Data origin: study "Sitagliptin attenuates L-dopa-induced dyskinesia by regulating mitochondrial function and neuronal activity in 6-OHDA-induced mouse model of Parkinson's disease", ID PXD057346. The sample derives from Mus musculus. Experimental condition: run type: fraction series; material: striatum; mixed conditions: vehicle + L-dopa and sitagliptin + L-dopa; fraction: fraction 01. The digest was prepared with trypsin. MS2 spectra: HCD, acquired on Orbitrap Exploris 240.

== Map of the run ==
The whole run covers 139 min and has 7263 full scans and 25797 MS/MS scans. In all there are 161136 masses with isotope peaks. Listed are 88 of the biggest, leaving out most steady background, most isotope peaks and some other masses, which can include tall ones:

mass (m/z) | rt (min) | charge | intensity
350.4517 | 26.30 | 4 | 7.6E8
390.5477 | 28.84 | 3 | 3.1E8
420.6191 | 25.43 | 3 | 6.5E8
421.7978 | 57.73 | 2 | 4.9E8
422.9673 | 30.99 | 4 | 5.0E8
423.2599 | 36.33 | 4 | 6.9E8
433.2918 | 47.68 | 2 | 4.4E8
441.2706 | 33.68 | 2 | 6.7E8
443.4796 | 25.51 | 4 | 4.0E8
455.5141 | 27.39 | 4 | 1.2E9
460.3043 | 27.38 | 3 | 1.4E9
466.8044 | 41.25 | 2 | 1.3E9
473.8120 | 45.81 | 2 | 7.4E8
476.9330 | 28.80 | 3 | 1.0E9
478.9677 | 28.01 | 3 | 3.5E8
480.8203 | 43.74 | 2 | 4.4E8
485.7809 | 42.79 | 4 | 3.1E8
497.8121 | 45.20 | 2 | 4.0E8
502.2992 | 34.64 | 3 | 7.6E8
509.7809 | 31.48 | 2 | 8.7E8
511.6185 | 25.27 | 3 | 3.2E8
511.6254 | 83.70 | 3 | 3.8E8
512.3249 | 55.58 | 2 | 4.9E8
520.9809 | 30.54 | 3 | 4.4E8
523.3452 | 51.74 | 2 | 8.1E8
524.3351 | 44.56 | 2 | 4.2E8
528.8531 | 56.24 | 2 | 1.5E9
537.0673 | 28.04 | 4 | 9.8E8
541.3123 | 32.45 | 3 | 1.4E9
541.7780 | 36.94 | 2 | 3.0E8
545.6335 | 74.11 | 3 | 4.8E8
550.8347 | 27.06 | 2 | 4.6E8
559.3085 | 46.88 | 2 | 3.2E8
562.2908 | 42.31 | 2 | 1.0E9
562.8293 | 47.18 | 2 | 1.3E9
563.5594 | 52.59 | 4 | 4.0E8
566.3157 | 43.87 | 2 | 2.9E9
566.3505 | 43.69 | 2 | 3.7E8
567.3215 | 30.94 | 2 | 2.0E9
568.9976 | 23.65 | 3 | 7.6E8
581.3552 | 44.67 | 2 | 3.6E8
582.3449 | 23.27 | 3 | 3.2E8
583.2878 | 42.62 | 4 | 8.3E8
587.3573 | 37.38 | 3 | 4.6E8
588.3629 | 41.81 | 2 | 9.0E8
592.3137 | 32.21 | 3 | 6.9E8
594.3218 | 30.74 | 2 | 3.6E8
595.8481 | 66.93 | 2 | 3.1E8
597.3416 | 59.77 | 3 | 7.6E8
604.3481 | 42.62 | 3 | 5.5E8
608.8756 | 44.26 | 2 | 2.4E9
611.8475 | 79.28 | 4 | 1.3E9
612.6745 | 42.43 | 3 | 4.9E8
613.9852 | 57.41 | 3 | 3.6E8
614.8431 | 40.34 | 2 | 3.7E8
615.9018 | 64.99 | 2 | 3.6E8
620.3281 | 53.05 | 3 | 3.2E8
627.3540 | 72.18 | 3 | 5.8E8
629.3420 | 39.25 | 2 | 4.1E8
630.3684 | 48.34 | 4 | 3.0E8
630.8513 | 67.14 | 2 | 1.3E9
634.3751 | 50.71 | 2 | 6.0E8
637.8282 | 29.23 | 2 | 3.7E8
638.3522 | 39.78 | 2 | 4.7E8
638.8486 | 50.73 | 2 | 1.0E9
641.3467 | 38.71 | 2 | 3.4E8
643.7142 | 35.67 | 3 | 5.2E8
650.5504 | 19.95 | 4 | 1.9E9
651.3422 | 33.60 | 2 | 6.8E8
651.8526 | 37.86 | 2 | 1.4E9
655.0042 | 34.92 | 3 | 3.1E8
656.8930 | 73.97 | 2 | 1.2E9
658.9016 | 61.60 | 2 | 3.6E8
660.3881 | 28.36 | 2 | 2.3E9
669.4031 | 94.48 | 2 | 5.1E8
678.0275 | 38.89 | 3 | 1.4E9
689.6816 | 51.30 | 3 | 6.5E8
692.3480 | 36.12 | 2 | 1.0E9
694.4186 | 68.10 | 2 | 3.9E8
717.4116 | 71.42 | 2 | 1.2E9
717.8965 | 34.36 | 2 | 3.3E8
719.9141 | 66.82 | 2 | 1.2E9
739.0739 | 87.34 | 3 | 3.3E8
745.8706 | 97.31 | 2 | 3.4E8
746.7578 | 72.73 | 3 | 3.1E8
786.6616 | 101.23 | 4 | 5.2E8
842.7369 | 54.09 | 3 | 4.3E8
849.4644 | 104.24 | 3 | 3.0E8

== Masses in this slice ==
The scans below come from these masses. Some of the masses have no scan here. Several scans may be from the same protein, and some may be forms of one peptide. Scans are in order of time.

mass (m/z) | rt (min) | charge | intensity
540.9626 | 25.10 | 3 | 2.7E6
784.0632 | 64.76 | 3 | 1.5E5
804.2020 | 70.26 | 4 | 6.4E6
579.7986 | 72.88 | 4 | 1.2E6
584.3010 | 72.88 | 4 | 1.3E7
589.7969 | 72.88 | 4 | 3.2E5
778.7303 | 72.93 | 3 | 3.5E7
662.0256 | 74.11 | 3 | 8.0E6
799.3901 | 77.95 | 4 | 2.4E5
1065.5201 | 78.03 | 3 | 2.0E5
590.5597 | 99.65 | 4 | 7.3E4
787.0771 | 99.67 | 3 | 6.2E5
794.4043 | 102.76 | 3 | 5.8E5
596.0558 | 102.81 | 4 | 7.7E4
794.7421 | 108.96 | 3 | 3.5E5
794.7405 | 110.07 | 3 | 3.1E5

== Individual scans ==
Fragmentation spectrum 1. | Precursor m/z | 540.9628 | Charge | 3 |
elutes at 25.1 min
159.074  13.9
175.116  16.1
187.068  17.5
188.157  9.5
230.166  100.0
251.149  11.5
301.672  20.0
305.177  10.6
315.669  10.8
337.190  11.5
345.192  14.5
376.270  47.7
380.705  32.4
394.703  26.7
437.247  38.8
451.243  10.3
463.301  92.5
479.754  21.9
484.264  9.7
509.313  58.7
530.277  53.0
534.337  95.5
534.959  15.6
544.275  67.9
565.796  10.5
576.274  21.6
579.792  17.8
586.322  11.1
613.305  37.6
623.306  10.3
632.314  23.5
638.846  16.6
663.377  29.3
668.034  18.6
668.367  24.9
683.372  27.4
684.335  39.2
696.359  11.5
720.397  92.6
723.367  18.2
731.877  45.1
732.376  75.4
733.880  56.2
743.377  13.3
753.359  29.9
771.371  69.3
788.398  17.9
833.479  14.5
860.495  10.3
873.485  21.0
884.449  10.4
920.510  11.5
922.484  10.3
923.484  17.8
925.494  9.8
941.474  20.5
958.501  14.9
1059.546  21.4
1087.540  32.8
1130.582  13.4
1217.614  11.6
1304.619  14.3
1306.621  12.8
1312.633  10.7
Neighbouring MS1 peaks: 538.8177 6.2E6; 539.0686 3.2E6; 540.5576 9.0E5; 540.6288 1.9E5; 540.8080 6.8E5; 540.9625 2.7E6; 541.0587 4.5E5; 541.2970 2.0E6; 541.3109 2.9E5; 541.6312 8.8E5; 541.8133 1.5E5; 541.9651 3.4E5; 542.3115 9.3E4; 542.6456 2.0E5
What it could be:
1) (+229.16)-N(+0.98)REASLGEASK(+229.16): secure
Fragment ions:
  230.166 whole tag
  534.337 y3
  720.397 y5
  463.301 y2
  771.371 b5-NH3
  544.275 b8²⁺
  376.270 y1
  684.335 b4-NH3
  613.305 b3-NH3
  1087.540 b8
  663.377 y4
  394.703 b5²⁺
  479.754 b7²⁺
  1059.546 a8
  941.474 b7-NH3
  788.398 b5
  579.792 b9²⁺
  187.068 internal-GE
  638.846 y10²⁺
  534.959 precursor-H2O³⁺
  958.501 b7
  345.192 b1
  833.479 y6
  159.074 internal-AS
  251.149 b2²⁺
  920.510 y7
  315.669 b3²⁺
  884.449 b6-NH3
  623.306 b10²⁺
  451.243 b6²⁺
  484.264 b2-NH3

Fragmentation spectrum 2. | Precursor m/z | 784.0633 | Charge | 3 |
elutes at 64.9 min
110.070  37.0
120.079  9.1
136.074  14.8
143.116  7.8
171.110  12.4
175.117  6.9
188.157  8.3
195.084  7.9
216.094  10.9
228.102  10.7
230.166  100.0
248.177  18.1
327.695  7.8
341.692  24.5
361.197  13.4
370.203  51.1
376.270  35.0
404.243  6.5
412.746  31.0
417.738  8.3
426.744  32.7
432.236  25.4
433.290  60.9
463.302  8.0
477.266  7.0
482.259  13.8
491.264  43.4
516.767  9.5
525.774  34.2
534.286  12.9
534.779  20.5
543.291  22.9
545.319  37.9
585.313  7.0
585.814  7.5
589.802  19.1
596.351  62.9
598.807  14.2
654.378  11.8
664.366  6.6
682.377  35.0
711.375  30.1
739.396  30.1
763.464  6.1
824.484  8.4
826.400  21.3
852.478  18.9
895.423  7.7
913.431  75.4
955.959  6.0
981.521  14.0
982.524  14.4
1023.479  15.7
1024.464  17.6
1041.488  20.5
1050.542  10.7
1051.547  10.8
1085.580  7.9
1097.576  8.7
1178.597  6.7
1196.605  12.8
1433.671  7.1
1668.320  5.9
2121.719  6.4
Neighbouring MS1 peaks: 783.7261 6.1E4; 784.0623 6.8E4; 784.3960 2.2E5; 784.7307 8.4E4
What it could be:
1) (+229.16)-W(+15.99)LHGLESQIQSDDYGK(+229.16): probable
Fragment ions:
  230.166 whole tag
  913.431 y6
  596.351 y3
  433.290 y2
  370.203 b4²⁺
  491.264 b6²⁺
  545.319 b2
  110.070 H immonium
  682.377 b3
  376.270 y1
  525.774 b7-H2O²⁺
  426.744 b5²⁺
  711.375 y4
  739.396 b4
  432.236 b1
  341.692 b3²⁺
  826.400 y5
  1041.488 y7
  534.779 b7²⁺
  589.802 b8-H2O²⁺
  852.478 b5
  1024.464 y7-NH3
  1023.479 y7-H2O
  136.074 Y immonium
  982.524 b6 isotope
  598.807 b8²⁺
  981.521 b6
  482.259 b6-H2O²⁺
  361.197 b4-H2O²⁺
  1196.605 b8
  171.110 internal-GL
  654.378 a3
  216.094 internal-SQ
  1051.547 b7-H2O isotope
  1050.542 b7-H2O
  824.484 a5
  417.738 b5-H2O²⁺
  195.084 internal-HG
  143.116 internal-GL-CO
  895.423 y6-H2O
  1178.597 b8-H2O
  664.366 b3-H2O
  404.243 a1

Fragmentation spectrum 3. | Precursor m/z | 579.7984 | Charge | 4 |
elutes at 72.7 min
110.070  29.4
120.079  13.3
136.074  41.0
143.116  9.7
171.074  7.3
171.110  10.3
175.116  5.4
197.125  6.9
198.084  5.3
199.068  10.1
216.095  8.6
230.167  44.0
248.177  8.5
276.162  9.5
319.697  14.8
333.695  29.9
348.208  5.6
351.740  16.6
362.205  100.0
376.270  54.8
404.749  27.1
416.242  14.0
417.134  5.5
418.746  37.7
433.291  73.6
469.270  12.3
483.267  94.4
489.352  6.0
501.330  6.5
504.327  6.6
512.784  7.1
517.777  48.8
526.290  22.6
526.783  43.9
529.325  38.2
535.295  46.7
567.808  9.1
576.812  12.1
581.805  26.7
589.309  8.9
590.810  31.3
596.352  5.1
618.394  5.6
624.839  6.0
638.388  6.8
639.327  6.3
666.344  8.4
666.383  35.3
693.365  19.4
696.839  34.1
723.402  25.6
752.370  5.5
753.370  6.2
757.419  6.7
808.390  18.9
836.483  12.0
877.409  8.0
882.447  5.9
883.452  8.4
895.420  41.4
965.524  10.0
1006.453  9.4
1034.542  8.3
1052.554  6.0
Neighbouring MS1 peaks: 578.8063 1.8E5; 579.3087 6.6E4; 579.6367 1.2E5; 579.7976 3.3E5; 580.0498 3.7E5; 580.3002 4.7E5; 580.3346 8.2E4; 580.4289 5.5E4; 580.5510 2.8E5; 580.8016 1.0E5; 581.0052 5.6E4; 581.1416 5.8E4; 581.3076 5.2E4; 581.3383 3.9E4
Relative to scan 2, the neutral mass is about 34.00 Da lighter. Shared peaks include scan 2's y1, y2 and y3.
What it could be:
1) (+229.16)-WLHGLESQIQSDD(-18.01)YGK(+229.16): probable
Fragment ions:
  362.205 b4²⁺
  483.267 b6²⁺
  433.291 y2
  376.270 y1
  517.777 b7-H2O²⁺
  230.167 whole tag
  526.783 b7²⁺
  895.420 y6
  136.074 Y immonium
  529.325 b2
  418.746 b5²⁺
  666.383 b3
  590.810 b8²⁺
  333.695 b3²⁺
  110.070 H immonium
  581.805 b8-H2O²⁺
  723.402 b4
  693.365 y4
  808.390 y5
  416.242 b1
  836.483 b5
  171.110 internal-GL
  965.524 b6
  143.116 internal-GL-CO
  1006.453 y7-NH3
  216.095 internal-SQ
  1034.542 b7-H2O
  877.409 y6-H2O
  638.388 a3
  501.330 a2
  1052.554 b7
  198.084 internal-SQ-H2O
  596.352 y3

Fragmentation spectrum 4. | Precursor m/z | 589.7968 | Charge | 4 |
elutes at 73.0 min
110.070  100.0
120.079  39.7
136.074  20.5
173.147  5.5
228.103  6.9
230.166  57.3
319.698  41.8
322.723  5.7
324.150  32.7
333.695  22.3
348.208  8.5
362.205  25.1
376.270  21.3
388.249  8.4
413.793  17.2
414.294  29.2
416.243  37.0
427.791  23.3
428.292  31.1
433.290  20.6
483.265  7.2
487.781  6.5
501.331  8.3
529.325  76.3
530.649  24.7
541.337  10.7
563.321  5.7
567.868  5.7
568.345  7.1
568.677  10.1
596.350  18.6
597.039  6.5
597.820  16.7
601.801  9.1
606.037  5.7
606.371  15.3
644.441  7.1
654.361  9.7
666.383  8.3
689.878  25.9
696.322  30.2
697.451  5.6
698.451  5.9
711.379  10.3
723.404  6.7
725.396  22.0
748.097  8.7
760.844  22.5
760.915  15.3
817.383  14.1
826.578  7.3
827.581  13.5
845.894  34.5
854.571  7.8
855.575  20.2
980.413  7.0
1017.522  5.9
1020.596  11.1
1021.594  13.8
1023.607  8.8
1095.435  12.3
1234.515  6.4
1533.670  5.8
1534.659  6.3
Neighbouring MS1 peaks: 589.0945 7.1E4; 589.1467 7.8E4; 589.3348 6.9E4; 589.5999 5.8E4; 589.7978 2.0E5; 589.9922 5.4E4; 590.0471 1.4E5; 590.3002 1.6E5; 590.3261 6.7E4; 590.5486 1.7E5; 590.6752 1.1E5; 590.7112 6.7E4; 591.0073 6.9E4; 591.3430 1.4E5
Relative to scan 2, the neutral mass is about 5.99 Da heavier. Recurring here: that scan's y1, y2, y3 and y4.
What it could be:
1) (+229.16)-WLHGLESQIQSDDYGK(+229.16) + a sodium ion in place of a proton (+21.982 Da) (site open): probable
Fragment ions:
  110.070 H immonium
  529.325 b2
  230.166 whole tag
  416.243 b1
  845.894 y13²⁺
  696.322 y10²⁺
  362.205 b4²⁺
  760.844 y11²⁺
  333.695 b3²⁺
  376.270 y1
  433.290 y2
  136.074 Y immonium
  596.350 y3
  817.383 y12²⁺
  711.379 y4
  388.249 a1
  666.383 b3
  501.331 a2
  483.265 b6²⁺
  723.404 b4

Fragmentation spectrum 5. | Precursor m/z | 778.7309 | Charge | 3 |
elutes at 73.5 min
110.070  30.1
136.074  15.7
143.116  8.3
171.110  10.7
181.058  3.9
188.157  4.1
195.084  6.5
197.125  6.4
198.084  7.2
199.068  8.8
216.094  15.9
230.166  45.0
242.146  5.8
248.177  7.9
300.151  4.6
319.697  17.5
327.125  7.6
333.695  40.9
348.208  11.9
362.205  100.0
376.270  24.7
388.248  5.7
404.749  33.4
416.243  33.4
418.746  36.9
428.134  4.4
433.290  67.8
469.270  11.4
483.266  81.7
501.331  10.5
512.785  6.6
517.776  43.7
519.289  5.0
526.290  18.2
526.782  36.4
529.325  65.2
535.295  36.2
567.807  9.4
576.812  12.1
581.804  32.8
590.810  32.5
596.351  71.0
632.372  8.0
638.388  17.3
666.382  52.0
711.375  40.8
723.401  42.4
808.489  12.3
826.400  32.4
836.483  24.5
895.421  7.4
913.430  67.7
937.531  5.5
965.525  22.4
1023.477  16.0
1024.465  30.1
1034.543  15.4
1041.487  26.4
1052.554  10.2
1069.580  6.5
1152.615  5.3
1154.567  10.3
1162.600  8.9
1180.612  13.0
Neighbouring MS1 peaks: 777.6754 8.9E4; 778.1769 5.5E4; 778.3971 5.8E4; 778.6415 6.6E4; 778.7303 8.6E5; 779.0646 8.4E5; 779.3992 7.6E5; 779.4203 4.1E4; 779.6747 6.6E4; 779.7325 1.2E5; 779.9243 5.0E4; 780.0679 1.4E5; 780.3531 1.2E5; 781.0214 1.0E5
Against scan 2, this peptide measures about 16.00 Da lighter. Recurring here: scan 2's y1, y2, y3, y4, y5, y6 and y7. Shifted by that mass, divided by the ion's charge: that scan's b1 to 416.243, b2 to 529.325, b3 to 666.382, b3²⁺ to 333.695, b4 to 723.401.
What it could be:
1) (+229.16)-WLHGLESQIQSDDYGK(+229.16): secure
Fragment ions:
  362.205 b4²⁺
  483.266 b6²⁺
  596.351 y3
  433.290 y2
  913.430 y6
  529.325 b2
  666.382 b3
  230.166 whole tag
  517.776 b7-H2O²⁺
  723.401 b4
  333.695 b3²⁺
  711.375 y4
  418.746 b5²⁺
  526.782 b7²⁺
  416.243 b1
  581.804 b8-H2O²⁺
  590.810 b8²⁺
  826.400 y5
  110.070 H immonium
  1024.465 y7-NH3
  1041.487 y7
  376.270 y1
  836.483 b5
  965.525 b6
  638.388 a3
  1023.477 y7-H2O
  216.094 internal-SQ
  136.074 Y immonium
  1034.543 b7-H2O
  1180.612 b8
  808.489 a5
  171.110 internal-GL
  501.331 a2
  1154.567 y8
  1052.554 b7
  1162.600 b8-H2O
  143.116 internal-GL-CO
  895.421 y6-H2O
  198.084 internal-SQ-H2O
  195.084 internal-HG
  242.146 internal-QI
  388.248 a1
  937.531 a6
  1152.615 a8
  300.151 internal-GLE

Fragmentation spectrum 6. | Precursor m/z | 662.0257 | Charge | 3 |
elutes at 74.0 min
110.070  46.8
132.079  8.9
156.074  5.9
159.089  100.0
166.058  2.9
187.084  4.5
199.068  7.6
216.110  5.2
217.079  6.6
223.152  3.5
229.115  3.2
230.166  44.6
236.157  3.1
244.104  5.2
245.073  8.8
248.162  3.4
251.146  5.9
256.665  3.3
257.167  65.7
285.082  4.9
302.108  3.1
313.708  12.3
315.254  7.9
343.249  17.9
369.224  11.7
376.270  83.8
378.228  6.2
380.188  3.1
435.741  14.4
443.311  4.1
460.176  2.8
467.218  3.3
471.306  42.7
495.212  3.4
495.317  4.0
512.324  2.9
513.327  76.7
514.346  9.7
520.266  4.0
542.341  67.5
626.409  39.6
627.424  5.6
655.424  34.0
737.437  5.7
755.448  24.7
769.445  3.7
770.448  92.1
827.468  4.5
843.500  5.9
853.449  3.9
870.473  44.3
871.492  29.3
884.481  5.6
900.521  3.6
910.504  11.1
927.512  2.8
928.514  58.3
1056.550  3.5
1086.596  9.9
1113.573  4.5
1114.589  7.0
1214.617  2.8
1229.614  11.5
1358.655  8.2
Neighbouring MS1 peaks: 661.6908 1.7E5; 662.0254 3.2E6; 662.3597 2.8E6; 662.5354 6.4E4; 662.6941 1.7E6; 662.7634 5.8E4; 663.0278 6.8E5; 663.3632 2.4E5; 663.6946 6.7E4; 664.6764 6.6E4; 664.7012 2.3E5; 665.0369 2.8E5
What it could be:
1) (+229.16)-LQALDTGWN(+0.98)ELHK(+229.16): secure
Fragment ions:
  159.089 W immonium
  770.448 b5
  376.270 y1
  513.327 y2
  542.341 b3
  257.167 y2²⁺
  928.514 b7
  110.070 H immonium
  230.166 whole tag
  870.473 y5
  471.306 b2
  626.409 y3
  655.424 b4
  871.492 b6
  755.448 y4
  343.249 b1
  435.741 y5²⁺
  313.708 y3²⁺
  369.224 y4-H2O²⁺
  1229.614 b9
  910.504 b7-H2O
  1086.596 a8
  514.346 a3
  245.073 internal-N(+0.98)E
  1358.655 b10
  315.254 a1
  199.068 internal-DT-H2O
  1114.589 b8
  217.079 internal-DT
  378.228 y4²⁺
  843.500 a6
  251.146 internal-LH
  737.437 y4-H2O
  627.424 a4
  244.104 internal-GW
  216.110 internal-GW-CO
  1113.573 y7
  443.311 a2
  495.317 y2-H2O
  520.266 y6-NH3²⁺
  853.449 y5-NH3
  900.521 a7
  223.152 internal-LH-CO
  1056.550 y6
  495.212 internal-N(+0.98)ELH
  229.115 internal-LD
  302.108 internal-WN(+0.98)
  380.188 internal-ELH
  1214.617 y8
  460.176 internal-DTGW

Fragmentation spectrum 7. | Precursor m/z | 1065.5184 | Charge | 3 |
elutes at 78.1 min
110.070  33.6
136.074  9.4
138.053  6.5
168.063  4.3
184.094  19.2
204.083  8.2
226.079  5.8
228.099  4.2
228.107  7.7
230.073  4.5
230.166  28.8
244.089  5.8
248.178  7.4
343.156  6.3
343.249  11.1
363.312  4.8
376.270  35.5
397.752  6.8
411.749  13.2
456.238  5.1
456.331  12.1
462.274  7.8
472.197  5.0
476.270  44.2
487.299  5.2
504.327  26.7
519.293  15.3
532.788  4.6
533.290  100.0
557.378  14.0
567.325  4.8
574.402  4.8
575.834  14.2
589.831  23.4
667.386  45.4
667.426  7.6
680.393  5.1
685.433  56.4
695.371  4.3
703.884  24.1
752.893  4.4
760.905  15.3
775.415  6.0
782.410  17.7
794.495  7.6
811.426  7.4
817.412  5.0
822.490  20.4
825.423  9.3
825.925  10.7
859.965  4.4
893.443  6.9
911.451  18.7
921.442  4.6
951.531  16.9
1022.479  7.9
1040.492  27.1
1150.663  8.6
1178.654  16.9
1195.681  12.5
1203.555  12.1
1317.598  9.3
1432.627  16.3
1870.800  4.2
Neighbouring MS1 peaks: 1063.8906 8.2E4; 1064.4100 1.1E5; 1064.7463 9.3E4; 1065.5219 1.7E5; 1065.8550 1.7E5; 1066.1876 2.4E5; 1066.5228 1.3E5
What it could be:
1) (+229.16)-LLTQHENIK(+100.02)NEIDNYEEDYQK(+229.16): probable
Fragment ions:
  533.290 b7²⁺
  685.433 b4
  667.386 y3
  476.270 b6²⁺
  376.270 y1
  110.070 H immonium
  230.166 whole tag
  1040.492 y6
  504.327 y2
  703.884 b9²⁺
  589.831 b8²⁺
  822.490 b5
  911.451 y5
  782.410 y4
  951.531 b6
  1178.654 b8
  1432.627 y9
  760.905 b10²⁺
  557.378 b3
  411.749 b5²⁺
  456.331 b2
  1203.555 y7
  343.249 b1
  825.925 b11²⁺ isotope
  136.074 Y immonium
  825.423 b11²⁺
  1317.598 y8
  1150.663 a8
  1022.479 y6-H2O
  794.495 a5
  667.426 b4-H2O
  893.443 y5-H2O
  343.156 internal-K(+100.02)N
  226.079 internal-EN-H2O
  244.089 internal-EN
  487.299 y2-NH3
  456.238 internal-NIK(+100.02)
  472.197 internal-K(+100.02)NE
  230.073 internal-DN
  695.371 b9-NH3²⁺

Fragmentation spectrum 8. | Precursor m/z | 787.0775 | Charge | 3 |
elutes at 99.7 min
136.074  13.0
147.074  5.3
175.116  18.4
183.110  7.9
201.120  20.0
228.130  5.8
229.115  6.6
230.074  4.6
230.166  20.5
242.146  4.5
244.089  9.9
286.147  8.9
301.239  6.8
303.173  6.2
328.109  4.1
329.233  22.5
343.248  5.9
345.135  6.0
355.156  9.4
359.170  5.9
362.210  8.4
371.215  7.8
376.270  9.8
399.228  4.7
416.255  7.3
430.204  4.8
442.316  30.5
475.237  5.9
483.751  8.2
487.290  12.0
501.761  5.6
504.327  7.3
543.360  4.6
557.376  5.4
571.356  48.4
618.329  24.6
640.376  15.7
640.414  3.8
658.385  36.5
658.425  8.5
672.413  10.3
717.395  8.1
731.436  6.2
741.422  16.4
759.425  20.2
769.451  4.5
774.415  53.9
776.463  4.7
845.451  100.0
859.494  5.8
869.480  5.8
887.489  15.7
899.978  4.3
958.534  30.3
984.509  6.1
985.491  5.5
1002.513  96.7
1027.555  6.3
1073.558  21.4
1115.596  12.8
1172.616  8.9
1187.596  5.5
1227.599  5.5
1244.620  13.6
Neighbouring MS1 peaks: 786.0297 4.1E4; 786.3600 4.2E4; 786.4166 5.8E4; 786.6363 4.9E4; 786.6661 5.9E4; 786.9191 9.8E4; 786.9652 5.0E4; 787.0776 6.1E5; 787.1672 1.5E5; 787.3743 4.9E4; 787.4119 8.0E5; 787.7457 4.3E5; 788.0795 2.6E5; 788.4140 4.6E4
What it could be:
1) (+229.16)-VIESTQDLGNDLAGVMALQR: secure
Fragment ions:
  845.451 y8
  1002.513 b7
  774.415 y7
  571.356 b3
  658.385 b4
  442.316 b2
  958.534 y9
  618.329 y5
  329.233 b1
  1073.558 y10
  230.166 whole tag
  759.425 b5
  201.120 internal-DL-CO
  175.116 y1
  741.422 b5-H2O
  640.376 b4-H2O
  887.489 b6
  1244.620 y12
  1115.596 b8
  487.290 y4
  244.089 internal-QD
  1172.616 b9
  286.147 y2-NH3
  717.395 y6
  416.255 y3
  301.239 a1
  229.115 internal-DL
  303.173 y2
  731.436 a5
  984.509 b7-H2O
  345.135 internal-TQD
  359.170 internal-AGVM
  228.130 internal-AGV
  859.494 a6
  869.480 b6-H2O
  1227.599 y12-NH3
  985.491 b7-NH3
  1187.596 y11
  399.228 y3-NH3
  543.360 a3
  230.074 internal-ND
  242.146 internal-LQ

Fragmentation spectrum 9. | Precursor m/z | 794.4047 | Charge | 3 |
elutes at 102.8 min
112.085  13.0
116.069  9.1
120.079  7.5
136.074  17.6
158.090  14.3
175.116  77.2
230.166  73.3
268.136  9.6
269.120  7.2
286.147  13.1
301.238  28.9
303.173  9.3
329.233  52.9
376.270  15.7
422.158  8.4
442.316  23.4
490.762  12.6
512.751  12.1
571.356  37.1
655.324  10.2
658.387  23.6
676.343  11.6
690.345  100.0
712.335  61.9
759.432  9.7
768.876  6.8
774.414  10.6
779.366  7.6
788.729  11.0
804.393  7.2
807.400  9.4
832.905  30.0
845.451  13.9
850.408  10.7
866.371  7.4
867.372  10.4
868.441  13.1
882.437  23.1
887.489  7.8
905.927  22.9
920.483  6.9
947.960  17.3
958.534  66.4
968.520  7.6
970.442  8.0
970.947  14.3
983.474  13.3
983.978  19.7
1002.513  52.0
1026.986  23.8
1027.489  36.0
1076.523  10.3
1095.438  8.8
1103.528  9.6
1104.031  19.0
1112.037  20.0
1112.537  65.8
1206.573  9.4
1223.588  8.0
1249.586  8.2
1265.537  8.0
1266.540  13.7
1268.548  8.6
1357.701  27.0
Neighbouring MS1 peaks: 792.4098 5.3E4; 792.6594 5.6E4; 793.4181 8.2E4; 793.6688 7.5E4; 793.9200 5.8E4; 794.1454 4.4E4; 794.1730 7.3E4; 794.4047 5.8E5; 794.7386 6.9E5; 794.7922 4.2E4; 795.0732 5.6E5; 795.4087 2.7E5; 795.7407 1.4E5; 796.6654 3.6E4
Compared with scan 8, this peptide measures about 21.98 Da heavier. Recurring here: scan 8's b4, b5, b6, y1, y2, y7, y8 and y9.
What it could be:
1) (+229.16)-VIESTQDLGNDLAGVMALQR with a sodium ion in place of a proton (+21.982 Da) (unlocalised): probable
Fragment ions:
  175.116 y1
  230.166 whole tag
  958.534 y9
  329.233 b1
  571.356 b3
  1027.489 y19²⁺ isotope
  301.238 a1
  1357.701 y13
  1026.986 y19²⁺
  658.387 b4
  442.316 b2
  905.927 y17²⁺
  158.090 y1-NH3
  970.947 y18²⁺ isotope
  845.451 y8
  286.147 y2-NH3
  112.085 R-NH3 immonium
  788.729 precursor-NH3³⁺
  774.414 y7
  759.432 b5
  303.173 y2
  422.158 internal-D(+21.98)LGN
  970.442 y18²⁺
  887.489 b6

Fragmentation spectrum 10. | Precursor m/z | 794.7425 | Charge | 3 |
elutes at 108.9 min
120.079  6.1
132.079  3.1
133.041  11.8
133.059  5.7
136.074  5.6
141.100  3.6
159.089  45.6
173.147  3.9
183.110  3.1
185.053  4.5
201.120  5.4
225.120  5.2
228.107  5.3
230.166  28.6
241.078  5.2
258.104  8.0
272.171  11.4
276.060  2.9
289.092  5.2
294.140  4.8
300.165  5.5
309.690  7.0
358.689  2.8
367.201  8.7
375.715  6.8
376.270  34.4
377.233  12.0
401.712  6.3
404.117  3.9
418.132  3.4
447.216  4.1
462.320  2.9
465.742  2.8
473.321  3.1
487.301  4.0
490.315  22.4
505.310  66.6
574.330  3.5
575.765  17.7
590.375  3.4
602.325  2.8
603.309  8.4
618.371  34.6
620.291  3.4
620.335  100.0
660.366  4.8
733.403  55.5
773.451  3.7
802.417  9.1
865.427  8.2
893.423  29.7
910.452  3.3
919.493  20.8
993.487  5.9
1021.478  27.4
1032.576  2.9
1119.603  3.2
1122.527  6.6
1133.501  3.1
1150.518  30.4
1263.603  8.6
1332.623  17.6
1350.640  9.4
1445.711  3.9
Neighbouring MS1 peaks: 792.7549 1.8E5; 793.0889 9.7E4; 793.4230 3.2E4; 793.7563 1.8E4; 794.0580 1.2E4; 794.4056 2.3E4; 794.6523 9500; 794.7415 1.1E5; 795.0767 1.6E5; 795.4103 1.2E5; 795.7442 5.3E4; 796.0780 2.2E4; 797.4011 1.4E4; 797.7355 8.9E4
What it could be:
1) (+229.16)-FLQDC(+57.02)QELSLWIN(+0.98)EK(+229.16): secure
Fragment ions:
  620.335 y3
  505.310 y2
  733.403 b4
  159.089 W immonium
  618.371 b3
  376.270 y1
  1150.518 b7
  893.423 b5
  230.166 whole tag
  1021.478 b6
  490.315 b2
  919.493 y5
  1332.623 b9-H2O
  377.233 b1
  133.041 C(cam) immonium
  272.171 internal-LW-CO
  1350.640 b9
  1263.603 b8
  603.309 y3-NH3
  865.427 a5
  258.104 internal-QE
  1122.527 a7
  120.079 F immonium
  993.487 a6
  300.165 internal-LW
  201.120 internal-LS
  289.092 internal-C(+57.02)Q
  487.301 y2-H2O
  404.117 internal-QDC(+57.02)
  1445.711 b10-H2O
  418.132 internal-C(+57.02)QE
  590.375 a3
  1119.603 y7
  183.110 internal-LS-H2O
  1133.501 b7-NH3
  462.320 a2
  1032.576 y6
  276.060 internal-DC(+57.02)
  602.325 y3-H2O

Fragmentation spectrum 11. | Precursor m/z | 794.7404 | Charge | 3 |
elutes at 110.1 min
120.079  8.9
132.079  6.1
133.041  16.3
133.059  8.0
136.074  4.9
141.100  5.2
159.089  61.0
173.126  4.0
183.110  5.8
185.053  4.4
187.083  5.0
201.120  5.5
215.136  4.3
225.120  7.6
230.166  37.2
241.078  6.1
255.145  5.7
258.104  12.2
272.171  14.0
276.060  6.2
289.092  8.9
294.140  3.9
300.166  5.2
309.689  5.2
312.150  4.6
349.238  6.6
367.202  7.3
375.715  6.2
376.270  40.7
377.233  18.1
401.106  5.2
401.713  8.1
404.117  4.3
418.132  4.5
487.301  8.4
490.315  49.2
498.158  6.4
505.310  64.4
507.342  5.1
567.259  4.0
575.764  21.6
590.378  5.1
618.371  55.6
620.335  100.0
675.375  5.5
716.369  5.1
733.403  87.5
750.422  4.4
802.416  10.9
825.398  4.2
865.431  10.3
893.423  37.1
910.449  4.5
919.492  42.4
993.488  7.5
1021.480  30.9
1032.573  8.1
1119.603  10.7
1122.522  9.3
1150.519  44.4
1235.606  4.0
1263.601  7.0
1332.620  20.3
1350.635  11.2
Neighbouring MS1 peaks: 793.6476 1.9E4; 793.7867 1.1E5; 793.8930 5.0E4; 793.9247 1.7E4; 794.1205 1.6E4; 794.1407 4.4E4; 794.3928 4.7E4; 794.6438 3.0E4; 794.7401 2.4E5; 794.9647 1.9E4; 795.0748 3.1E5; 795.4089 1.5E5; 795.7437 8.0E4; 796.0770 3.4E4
Same precursor as scan 10. Shared peaks include scan 10's b8, b9, y1, y2, y3, y5, y6 and y7.
What it could be:
1) (+229.16)-FLQDC(+57.02)QELSLWIN(+0.98)EK(+229.16): secure
Fragment ions:
  620.335 y3
  733.403 b4
  505.310 y2
  159.089 W immonium
  618.371 b3
  490.315 b2
  1150.519 b7
  919.492 y5
  376.270 y1
  230.166 whole tag
  893.423 b5
  1021.480 b6
  1332.620 b9-H2O
  377.233 b1
  133.041 C(cam) immonium
  272.171 internal-LW-CO
  258.104 internal-QE
  1350.635 b9
  1119.603 y7
  865.431 a5
  1122.522 a7
  289.092 internal-C(+57.02)Q
  120.079 F immonium
  487.301 y2-H2O
  1032.573 y6
  993.488 a6
  1263.601 b8
  349.238 a1
  276.060 internal-DC(+57.02)
  183.110 internal-LS-H2O
  201.120 internal-LS
  300.166 internal-LW
  716.369 b4-NH3
  590.378 a3
  418.132 internal-C(+57.02)QE
  404.117 internal-QDC(+57.02)
  173.126 internal-LS-CO
  1235.606 a8

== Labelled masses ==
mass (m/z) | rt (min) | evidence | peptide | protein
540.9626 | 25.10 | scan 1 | (+229.16)-N(+0.98)REASLGEASK(+229.16) | Sptbn1
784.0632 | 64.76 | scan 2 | (+229.16)-W(+15.99)LHGLESQIQSDDYGK(+229.16) | Sptbn1
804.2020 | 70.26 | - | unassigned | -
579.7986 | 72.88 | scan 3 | (+229.16)-WLHGLESQIQSDD(-18.01)YGK(+229.16) | Sptbn1
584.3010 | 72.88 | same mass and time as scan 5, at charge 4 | (+229.16)-WLHGLESQIQSDDYGK(+229.16) | Sptbn1
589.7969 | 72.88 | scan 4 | (+229.16)-WLHGLESQIQSDDYGK(+229.16) and a sodium ion in place of a proton (+21.982 Da), position not fixed by the fragments | Sptbn1
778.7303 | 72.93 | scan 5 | (+229.16)-WLHGLESQIQSDDYGK(+229.16) | Sptbn1
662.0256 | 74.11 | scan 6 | (+229.16)-LQALDTGWN(+0.98)ELHK(+229.16) | Sptbn1
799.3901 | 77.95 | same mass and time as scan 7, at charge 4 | (+229.16)-LLTQHENIK(+100.02)NEIDNYEEDYQK(+229.16) | Sptbn1
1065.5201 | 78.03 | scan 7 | (+229.16)-LLTQHENIK(+100.02)NEIDNYEEDYQK(+229.16) | Sptbn1
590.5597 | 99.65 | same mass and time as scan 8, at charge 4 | (+229.16)-VIESTQDLGNDLAGVMALQR | Sptbn1
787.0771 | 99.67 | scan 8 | (+229.16)-VIESTQDLGNDLAGVMALQR | Sptbn1
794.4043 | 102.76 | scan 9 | (+229.16)-VIESTQDLGNDLAGVMALQR, carrying a sodium ion in place of a proton (+21.982 Da) at an undetermined site | Sptbn1
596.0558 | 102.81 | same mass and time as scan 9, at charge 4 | (+229.16)-VIESTQDLGNDLAGVMALQR plus a sodium ion in place of a proton (+21.982 Da), site not determined | Sptbn1
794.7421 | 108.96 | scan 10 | (+229.16)-FLQDC(+57.02)QELSLWIN(+0.98)EK(+229.16) | Sptbn1
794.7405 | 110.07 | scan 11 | (+229.16)-FLQDC(+57.02)QELSLWIN(+0.98)EK(+229.16) | Sptbn1

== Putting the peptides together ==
- Scans 1, 2, 3, 4, 5, 6, 7, 8, 9, 10 and 11: 6 peptides of Spectrin beta chain, non-erythrocytic 1 (Sptbn1, Q62261). These scans cover residues 977-996, 1053-1063, 1100-1120, 1144-1156, 1280-1294 and 1395-1410 of its 2363 residues.